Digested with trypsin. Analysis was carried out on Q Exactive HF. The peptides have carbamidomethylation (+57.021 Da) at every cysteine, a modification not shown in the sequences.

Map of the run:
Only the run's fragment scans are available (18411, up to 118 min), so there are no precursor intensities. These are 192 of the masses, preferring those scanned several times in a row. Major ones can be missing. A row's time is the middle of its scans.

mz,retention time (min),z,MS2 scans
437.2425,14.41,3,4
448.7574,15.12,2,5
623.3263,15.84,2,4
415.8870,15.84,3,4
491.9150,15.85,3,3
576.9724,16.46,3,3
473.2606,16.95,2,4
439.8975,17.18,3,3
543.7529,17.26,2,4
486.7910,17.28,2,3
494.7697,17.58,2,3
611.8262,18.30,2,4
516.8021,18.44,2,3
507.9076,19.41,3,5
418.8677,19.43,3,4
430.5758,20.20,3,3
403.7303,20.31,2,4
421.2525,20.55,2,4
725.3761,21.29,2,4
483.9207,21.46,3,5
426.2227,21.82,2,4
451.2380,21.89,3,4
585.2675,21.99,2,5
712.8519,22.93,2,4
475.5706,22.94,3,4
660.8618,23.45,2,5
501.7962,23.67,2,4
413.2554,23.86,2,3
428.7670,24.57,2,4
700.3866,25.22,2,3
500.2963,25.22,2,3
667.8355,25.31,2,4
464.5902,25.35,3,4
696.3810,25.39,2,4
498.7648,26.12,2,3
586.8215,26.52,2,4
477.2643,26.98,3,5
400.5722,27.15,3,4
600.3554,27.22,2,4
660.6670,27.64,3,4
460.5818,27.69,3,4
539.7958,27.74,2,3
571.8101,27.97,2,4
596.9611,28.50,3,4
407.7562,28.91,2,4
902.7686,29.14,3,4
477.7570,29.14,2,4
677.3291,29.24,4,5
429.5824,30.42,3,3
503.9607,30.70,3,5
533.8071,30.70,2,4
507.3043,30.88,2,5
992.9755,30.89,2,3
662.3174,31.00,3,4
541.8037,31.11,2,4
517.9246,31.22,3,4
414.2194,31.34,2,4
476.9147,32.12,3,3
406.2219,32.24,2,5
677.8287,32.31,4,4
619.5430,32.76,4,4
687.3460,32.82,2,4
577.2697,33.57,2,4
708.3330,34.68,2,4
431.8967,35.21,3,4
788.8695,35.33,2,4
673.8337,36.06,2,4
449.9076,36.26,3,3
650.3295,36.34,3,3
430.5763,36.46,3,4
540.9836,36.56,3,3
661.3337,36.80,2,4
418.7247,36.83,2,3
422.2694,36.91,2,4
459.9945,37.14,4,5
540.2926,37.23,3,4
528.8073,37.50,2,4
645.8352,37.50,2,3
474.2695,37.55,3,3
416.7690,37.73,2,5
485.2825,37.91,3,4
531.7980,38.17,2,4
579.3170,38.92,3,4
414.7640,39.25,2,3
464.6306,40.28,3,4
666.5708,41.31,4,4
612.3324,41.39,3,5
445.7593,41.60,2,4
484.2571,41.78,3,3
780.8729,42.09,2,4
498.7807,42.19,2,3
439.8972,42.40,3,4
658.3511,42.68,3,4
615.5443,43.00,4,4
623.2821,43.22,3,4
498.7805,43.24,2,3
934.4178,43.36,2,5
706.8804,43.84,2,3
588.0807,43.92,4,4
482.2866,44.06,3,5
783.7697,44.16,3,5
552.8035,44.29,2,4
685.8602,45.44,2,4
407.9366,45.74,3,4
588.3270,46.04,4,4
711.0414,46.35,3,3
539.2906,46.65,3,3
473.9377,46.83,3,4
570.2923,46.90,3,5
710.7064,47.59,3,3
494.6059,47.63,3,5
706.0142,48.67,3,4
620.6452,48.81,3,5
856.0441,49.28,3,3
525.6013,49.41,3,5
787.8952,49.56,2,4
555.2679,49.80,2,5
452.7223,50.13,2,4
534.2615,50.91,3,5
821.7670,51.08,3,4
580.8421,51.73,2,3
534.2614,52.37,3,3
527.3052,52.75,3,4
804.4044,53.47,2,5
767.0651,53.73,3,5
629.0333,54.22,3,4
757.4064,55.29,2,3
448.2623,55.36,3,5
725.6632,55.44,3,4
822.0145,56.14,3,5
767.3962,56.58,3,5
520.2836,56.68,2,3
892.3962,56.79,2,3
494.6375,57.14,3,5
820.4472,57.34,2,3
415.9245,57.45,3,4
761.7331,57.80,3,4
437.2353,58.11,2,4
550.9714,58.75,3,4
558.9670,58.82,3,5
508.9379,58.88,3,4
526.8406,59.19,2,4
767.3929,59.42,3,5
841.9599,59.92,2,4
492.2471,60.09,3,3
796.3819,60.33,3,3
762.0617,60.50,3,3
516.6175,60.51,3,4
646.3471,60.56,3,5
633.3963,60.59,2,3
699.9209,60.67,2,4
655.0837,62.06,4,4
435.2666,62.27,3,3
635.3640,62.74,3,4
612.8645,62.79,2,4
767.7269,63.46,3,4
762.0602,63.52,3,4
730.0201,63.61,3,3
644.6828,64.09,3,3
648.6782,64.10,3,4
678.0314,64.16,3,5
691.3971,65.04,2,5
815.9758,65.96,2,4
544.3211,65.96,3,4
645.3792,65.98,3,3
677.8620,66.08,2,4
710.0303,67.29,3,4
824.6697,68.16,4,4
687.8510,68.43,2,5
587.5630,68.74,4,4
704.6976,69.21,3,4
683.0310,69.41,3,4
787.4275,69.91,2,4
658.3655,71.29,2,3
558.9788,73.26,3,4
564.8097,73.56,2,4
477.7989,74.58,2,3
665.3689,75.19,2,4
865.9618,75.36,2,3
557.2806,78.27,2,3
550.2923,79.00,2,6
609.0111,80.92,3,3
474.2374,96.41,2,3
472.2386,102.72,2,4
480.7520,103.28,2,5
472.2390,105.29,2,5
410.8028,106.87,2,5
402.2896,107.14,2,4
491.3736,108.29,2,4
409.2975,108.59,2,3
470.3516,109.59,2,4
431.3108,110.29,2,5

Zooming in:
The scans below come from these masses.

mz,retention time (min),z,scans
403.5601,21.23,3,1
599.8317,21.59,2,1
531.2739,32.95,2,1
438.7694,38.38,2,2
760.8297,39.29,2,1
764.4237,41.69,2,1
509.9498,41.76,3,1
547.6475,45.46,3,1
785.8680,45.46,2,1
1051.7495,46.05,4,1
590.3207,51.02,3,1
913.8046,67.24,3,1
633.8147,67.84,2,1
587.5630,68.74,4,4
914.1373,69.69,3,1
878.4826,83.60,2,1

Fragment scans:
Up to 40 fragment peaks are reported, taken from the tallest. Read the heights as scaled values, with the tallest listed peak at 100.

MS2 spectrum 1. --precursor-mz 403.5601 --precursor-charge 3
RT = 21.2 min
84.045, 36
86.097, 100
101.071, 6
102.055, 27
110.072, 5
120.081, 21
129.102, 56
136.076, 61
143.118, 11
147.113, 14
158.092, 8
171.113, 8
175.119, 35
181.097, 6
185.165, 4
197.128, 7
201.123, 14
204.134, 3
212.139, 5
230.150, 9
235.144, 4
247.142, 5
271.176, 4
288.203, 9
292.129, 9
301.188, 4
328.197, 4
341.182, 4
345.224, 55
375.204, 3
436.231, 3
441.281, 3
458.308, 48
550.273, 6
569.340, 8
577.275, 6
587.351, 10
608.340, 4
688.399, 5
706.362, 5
Peak assignments: 84.045 E-H2O immonium, 86.097 L/I immonium, 101.071 Q immonium, 102.055 E immonium, 136.076 Y immonium, 143.118 internal LG-CO, 158.092 y1-NH3, 171.113 internal LG, 175.119 y1, 212.139 b2-H2O, 230.150 b2, 271.176 y2-NH3, 288.203 y2, 292.129 internal YQ, 328.197 y3-NH3, 345.224 y3, 375.204 b3-H2O, 441.281 y4-NH3, 458.308 y4, 569.340 y5-H2O, 587.351 y5, 688.399 y6
Leading candidate: TKYQTELGLR (98%)

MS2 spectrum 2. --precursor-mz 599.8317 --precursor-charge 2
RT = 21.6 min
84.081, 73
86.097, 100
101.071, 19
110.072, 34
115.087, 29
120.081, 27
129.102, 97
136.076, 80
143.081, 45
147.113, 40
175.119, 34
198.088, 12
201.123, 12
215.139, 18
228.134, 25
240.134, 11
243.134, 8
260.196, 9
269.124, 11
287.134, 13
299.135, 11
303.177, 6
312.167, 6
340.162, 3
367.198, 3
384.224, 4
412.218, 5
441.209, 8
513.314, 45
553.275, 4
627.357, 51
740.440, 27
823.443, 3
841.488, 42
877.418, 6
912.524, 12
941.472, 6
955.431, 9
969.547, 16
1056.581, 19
Peak assignments: 86.097 L/I immonium, 101.071 Q immonium, 115.087 a2, 143.081 b2, 175.119 y1, 215.139 internal TI, 228.134 internal IN, 269.124 b4-H2O, 287.134 b4, 303.177 y2, 340.162 b5-H2O, 441.209 b6-H2O, 513.314 y4, 627.357 y5, 740.440 y6, 841.488 y7, 912.524 y8, 969.547 y9, 1056.581 y10
Leading candidate: AASGATINPIQR (99%)

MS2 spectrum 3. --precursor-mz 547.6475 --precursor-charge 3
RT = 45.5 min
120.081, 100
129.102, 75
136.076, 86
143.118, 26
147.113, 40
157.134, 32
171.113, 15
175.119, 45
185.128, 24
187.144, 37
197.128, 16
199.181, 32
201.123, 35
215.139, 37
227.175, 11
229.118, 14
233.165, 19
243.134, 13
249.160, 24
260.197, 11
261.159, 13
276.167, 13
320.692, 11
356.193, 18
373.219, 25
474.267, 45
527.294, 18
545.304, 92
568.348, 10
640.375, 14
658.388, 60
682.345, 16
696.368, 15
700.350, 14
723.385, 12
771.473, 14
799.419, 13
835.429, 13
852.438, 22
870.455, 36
Peak assignments: 143.118 internal VA-CO, 157.134 internal AI-CO, 171.113 internal VA, 175.119 y1, 185.128 internal AI, 199.181 internal IL-CO, 215.139 a2, 227.175 internal IL, 243.134 b2, 276.167 y2, 320.692 y6-H2O++, 356.193 y3-NH3, 373.219 y3, 474.267 y4, 527.294 y5-H2O, 545.304 y5, 640.375 y6-H2O, 658.388 y6, 682.345 b6-H2O, 700.350 b6, 771.473 y7, 799.419 b7, 870.455 b8
Leading candidate: ELKDVDVAILATPTR (99%)

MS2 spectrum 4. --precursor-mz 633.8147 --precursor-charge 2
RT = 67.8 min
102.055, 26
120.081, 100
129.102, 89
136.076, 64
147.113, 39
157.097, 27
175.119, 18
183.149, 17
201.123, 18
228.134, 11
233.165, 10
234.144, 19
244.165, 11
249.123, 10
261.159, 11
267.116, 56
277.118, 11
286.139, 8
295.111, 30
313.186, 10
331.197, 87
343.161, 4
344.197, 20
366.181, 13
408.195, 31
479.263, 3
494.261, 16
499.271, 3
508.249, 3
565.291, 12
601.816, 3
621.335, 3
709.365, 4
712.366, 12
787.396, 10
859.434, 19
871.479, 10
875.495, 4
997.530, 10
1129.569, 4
Peak assignments: 120.081 F immonium, 129.102 y1-H2O, 136.076 Y immonium, 147.113 y1, 233.165 internal FL-CO, 234.144 y2, 261.159 internal FL, 267.116 a2, 295.111 b2, 313.186 y3-H2O, 331.197 y3, 344.197 b3-CH4SO, 366.181 internal FFA, 408.195 b3, 479.263 internal LFFA, 494.261 y4, 601.816 parent-CH4SO++, 712.366 y6, 859.434 y7
Leading candidate: M(ox)FLFFAYPSK (99%)

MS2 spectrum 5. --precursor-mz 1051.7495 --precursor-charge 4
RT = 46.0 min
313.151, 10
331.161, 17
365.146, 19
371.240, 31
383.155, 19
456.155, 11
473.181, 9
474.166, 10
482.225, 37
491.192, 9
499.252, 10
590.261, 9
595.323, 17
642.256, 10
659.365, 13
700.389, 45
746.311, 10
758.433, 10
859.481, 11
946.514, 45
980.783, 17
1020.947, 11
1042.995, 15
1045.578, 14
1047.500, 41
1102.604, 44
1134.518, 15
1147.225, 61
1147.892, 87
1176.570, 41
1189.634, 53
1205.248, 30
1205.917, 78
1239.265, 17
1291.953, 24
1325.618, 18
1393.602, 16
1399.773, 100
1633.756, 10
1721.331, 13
Peak assignments: 313.151 b3-H2O, 331.161 b3, 371.240 y3, 473.181 b4-H2O, 474.166 b4-NH3, 491.192 b4, 590.261 b5, 595.323 y11++, 659.365 y5, 700.389 y13++, 746.311 b7-H2O, 758.433 y6, 859.481 y7, 946.514 y8, 1045.578 y9, 1102.604 y10, 1134.518 b20-NH3++, 1147.225 y31+++, 1189.634 y11, 1205.248 y33+++, 1393.602 b25-H2O++, 1399.773 y13
Leading candidate: QTTCVSSPCSTTCSRPLTFISSGCQPLSGVSTVCKPVR via the M+1 peak (80%); alternatively QTTCVSSPCSTTCSRPLTFISSGCQ(deam)PLSGVSTVCKPVR (10%)

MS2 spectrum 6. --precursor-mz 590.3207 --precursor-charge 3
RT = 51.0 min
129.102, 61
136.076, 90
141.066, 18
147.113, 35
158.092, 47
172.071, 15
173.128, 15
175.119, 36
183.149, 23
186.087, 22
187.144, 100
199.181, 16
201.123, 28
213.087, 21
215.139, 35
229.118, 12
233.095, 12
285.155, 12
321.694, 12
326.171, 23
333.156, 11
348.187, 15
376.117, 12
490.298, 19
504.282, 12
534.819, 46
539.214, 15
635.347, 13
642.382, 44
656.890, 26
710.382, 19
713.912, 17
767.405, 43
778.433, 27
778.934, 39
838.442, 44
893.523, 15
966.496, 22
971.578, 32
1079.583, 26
Peak assignments: 136.076 Y immonium, 158.092 a2, 175.119 y1, 186.087 b2, 333.156 b3, 490.298 y4, 504.282 internal FDKI, 635.347 y5-H2O, 710.382 y6, 767.405 y7, 838.442 y8, 966.496 y9, 1079.583 y10
Leading candidate: NAFDKIIQAGGYTTIR via the M+1 peak (99%)

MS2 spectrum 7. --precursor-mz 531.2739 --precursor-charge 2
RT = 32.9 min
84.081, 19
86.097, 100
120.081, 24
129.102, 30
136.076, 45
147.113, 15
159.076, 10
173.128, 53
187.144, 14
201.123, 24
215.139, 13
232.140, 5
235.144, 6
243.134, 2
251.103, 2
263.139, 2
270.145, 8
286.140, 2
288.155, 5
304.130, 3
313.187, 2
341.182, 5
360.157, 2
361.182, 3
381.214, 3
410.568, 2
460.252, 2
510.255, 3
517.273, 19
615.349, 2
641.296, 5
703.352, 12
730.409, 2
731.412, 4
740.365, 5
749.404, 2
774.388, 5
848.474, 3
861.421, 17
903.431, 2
Peak assignments: 86.097 L/I immonium, 159.076 internal SA, 173.128 a2, 201.123 b2, 232.140 y2, 270.145 b3-H2O, 286.140 internal GVE, 288.155 b3, 341.182 b4-H2O, 361.182 y3, 460.252 y4, 517.273 y5, 703.352 y6, 774.388 y7, 861.421 y8
Leading candidate: SLSAWGVEGR (99%)

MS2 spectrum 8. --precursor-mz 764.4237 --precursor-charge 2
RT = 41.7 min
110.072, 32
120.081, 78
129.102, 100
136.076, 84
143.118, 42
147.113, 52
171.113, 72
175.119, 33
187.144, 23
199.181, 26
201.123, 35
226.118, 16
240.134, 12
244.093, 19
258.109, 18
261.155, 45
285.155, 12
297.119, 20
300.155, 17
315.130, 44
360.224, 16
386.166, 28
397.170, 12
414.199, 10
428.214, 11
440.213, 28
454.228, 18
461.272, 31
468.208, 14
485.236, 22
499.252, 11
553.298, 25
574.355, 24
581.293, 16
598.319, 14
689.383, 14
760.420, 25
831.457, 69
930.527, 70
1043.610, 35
Peak assignments: 129.102 y1-H2O, 143.118 a2, 147.113 y1, 171.113 b2, 201.123 internal TV, 244.093 internal EN, 258.109 internal AAD, 261.155 y2, 297.119 internal AEN-H2O, 300.155 b3, 315.130 internal AEN, 360.224 y3, 386.166 internal AENA, 397.170 b4-NH3, 414.199 b4, 428.214 internal ENAL, 461.272 y4, 468.208 b5-NH3, 485.236 b5, 574.355 y5, 581.293 b6-NH3, 598.319 b6, 689.383 y6, 760.420 y7, 831.457 y8, 930.527 y9, 1043.610 y10
Leading candidate: VAENALVAADITVNK (99%)

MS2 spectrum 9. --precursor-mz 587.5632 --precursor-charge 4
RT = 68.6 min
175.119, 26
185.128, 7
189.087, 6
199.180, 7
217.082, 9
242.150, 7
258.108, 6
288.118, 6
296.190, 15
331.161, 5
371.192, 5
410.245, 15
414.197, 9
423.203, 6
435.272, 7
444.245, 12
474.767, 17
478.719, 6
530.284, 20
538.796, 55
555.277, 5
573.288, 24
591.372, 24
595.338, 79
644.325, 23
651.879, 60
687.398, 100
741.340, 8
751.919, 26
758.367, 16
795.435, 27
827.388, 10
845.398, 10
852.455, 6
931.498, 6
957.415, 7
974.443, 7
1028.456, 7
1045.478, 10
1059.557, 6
Peak assignments: 175.119 y1, 185.128 internal AL, 189.087 internal SE-CO, 217.082 internal SE, 242.150 internal IQ, 258.108 internal QE, 288.118 internal SEA, 296.190 y4++, 331.161 b3, 371.192 internal IQE, 410.245 y6++, 414.197 b8-H2O++, 423.203 b8++, 444.245 b4, 474.767 y7++, 478.719 b9-H2O++, 530.284 y8-NH3++, 538.796 y8++, 555.277 b5-H2O, 573.288 b5, 591.372 y4, 595.338 y9++, 644.325 b6, 651.879 y10++, 687.398 y11++, 741.340 b7-NH3, 751.919 y12++, 758.367 b7, 795.435 y13++, 827.388 b8-H2O, 845.398 b8, 852.455 y14++, 931.498 y7-NH3, 957.415 b9-NH3, 974.443 b9, 1028.456 b10-NH3, 1045.478 b10, 1059.557 y8-NH3
Leading candidate: KSDLEANSEALIQEIDFLRR (99%)

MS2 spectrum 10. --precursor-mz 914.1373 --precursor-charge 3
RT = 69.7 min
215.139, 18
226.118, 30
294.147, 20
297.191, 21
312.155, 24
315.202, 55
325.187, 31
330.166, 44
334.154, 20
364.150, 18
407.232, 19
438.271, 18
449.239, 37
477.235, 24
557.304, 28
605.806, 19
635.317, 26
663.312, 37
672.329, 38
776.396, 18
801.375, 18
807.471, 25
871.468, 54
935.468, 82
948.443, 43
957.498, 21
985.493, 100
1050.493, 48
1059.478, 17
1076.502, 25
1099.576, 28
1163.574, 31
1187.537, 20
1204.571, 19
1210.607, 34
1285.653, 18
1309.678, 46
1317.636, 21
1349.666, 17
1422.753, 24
Peak assignments: 226.118 internal PGA, 297.191 y3-H2O, 315.202 y3, 325.187 internal PGAV, 438.271 internal PGAVI, 557.304 y6, 605.806 b12++, 672.329 y7, 801.375 y8, 948.443 y9, 957.498 a9, 985.493 b9, 1059.478 y10-NH3, 1076.502 y10, 1187.537 y11-NH3, 1204.571 y11, 1210.607 b12, 1309.678 b13, 1317.636 y12, 1422.753 b14
Leading candidate: AAEELRDSIPGAVILQQFEN(deam)GANPAK via the M+1 peak (85%)

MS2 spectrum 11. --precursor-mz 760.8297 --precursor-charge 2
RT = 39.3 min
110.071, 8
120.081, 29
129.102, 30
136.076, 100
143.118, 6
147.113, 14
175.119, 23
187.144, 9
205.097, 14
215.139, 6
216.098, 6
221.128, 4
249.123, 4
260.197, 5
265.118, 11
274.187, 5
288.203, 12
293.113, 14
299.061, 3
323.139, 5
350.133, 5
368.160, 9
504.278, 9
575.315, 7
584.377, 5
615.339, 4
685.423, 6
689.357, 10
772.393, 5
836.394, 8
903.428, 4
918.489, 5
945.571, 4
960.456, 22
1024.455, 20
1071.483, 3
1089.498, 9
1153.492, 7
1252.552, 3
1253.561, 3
Peak assignments: 120.081 F immonium, 136.076 Y immonium, 175.119 y1, 205.097 b2, 265.118 internal YE-CO, 288.203 y2, 293.113 internal YE, 350.133 internal YEG, 368.160 b3, 504.278 y4, 575.315 y5, 689.357 y6, 772.393 y7-CH4SO, 836.394 y7, 960.456 y9-CH4SO, 1024.455 y9, 1089.498 y10-CH4SO, 1153.492 y10
Leading candidate: GFYEGMM(ox)NASELR (95%)

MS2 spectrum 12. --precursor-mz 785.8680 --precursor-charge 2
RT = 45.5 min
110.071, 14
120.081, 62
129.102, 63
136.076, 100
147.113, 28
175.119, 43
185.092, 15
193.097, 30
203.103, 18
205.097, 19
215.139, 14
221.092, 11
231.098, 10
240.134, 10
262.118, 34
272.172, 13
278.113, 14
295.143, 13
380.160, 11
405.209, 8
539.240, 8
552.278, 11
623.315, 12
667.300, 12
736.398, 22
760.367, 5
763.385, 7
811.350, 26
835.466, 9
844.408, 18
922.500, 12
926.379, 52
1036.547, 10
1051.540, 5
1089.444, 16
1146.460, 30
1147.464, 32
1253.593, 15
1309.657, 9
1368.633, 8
Peak assignments: 120.081 F immonium, 175.119 y1, 185.092 b2-H2O, 203.103 b2, 405.209 y3, 552.278 y4, 623.315 y5, 736.398 y6, 835.466 y7, 922.500 y8, 1051.540 y9, 1253.593 y11, 1368.633 y12
Leading candidate: TTDSDESVLAFTER (99%)

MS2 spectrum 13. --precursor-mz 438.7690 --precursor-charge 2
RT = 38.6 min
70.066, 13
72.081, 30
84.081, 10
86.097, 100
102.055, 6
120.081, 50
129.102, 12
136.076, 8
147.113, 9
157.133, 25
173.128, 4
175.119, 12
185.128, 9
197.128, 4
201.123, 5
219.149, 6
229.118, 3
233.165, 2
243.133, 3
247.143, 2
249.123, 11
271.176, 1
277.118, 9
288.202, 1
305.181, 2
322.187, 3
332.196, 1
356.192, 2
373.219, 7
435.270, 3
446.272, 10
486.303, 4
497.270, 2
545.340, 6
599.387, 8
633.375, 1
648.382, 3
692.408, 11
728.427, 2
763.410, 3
Peak assignments: 72.081 V immonium, 86.097 L/I immonium, 120.081 F immonium, 157.133 a2, 175.119 y1, 185.128 b2, 219.149 internal FV-CO, 247.143 internal FV, 271.176 y2-NH3, 288.202 y2, 332.196 b3, 446.272 y4, 545.340 y5, 692.408 y6
Leading candidate: AIFVSALR (95%)

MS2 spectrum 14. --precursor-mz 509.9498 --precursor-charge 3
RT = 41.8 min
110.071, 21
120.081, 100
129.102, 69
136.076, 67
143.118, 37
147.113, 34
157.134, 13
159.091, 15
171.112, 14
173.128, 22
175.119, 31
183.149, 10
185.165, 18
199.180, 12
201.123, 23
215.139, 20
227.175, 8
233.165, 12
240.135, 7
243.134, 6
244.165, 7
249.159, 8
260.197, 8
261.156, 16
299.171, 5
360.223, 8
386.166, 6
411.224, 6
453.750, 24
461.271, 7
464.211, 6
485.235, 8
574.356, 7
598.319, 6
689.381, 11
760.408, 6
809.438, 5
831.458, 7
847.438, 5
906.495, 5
The same neutral mass as scan 8, at another charge and at about the same time. The peaks in common include scan 8's b6, y1, y2, y3, y4, y5, y6 and y8.
Peak assignments: 129.102 y1-H2O, 143.118 a2, 147.113 y1, 171.112 b2, 261.156 y2, 299.171 internal NAL, 360.223 y3, 386.166 internal AENA, 461.271 y4, 485.235 b5, 574.356 y5, 598.319 b6, 689.381 y6, 831.458 y8
Leading candidate: VAENALVAADITVNK (99%)

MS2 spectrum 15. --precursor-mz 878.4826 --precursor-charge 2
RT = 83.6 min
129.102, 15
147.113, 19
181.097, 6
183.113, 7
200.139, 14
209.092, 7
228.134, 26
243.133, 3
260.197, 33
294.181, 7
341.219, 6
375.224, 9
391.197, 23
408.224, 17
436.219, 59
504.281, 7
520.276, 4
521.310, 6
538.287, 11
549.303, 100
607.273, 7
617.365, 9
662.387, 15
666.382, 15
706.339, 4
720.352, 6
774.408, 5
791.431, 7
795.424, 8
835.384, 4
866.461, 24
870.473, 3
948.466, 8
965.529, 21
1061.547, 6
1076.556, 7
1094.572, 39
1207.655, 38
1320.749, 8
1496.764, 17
Peak assignments: 129.102 y1-H2O, 147.113 y1, 181.097 a2, 200.139 internal LN-CO, 209.092 b2, 228.134 internal LN, 243.133 internal LE, 260.197 y2, 294.181 a3, 341.219 internal LNL, 375.224 y3, 408.224 a4, 436.219 b4, 520.276 y4-H2O, 521.310 a5, 538.287 y4, 549.303 b5, 662.387 b6, 666.382 y5, 774.408 b7-NH3, 791.431 b7, 795.424 y6, 866.461 y7, 965.529 y8, 1076.556 y9-H2O, 1094.572 y9, 1207.655 y10, 1320.749 y11, 1496.764 b13
Leading candidate: (pyro)-QPLNLLEVAEKYDIK (99%)

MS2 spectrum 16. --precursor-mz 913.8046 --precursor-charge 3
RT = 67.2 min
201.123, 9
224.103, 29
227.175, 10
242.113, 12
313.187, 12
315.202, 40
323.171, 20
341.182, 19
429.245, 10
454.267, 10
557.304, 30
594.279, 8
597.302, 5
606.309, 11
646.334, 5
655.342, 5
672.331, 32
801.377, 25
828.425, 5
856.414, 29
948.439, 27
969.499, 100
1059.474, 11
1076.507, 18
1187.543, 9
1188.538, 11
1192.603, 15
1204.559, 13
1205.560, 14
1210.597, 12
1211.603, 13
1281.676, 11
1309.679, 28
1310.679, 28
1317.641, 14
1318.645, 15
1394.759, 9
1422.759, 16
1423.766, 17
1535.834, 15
Peak assignments: 201.123 y2-NH3, 227.175 internal IL, 315.202 y3, 429.245 y4, 557.304 y6, 646.334 b13-H2O++, 655.342 b13++, 672.331 y7, 801.377 y8, 948.439 y9, 969.499 y19-NH3++, 1059.474 y10-NH3, 1076.507 y10, 1187.543 y11-NH3, 1188.538 y11-NH3 13C, 1192.603 b12-H2O, 1204.559 y11, 1205.560 y11 13C, 1210.597 b12, 1211.603 b12 13C, 1281.676 a13, 1309.679 b13, 1310.679 b13 13C, 1317.641 y12, 1318.645 y12 13C, 1394.759 a14, 1422.759 b14, 1423.766 b14 13C, 1535.834 b15
Leading candidate: AAEELRDSIPGAVILQQFEN(deam)GANPAK (90%)

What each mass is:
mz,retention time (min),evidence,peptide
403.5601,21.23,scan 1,TKYQTELGLR
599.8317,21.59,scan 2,AASGATINPIQR
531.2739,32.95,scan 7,SLSAWGVEGR
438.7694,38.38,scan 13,AIFVSALR
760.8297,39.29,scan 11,GFYEGMM(ox)NASELR
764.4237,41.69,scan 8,VAENALVAADITVNK
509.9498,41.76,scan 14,VAENALVAADITVNK
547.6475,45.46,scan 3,ELKDVDVAILATPTR
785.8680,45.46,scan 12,TTDSDESVLAFTER
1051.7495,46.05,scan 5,QTTCVSSPCSTTCSRPLTFISSGCQPLSGVSTVCKPVR via the M+1 peak (uncertain)
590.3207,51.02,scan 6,NAFDKIIQAGGYTTIR via the M+1 peak
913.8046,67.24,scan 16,AAEELRDSIPGAVILQQFEN(deam)GANPAK
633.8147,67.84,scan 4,M(ox)FLFFAYPSK
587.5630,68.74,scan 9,KSDLEANSEALIQEIDFLRR
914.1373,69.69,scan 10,AAEELRDSIPGAVILQQFEN(deam)GANPAK via the M+1 peak
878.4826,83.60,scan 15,(pyro)-QPLNLLEVAEKYDIK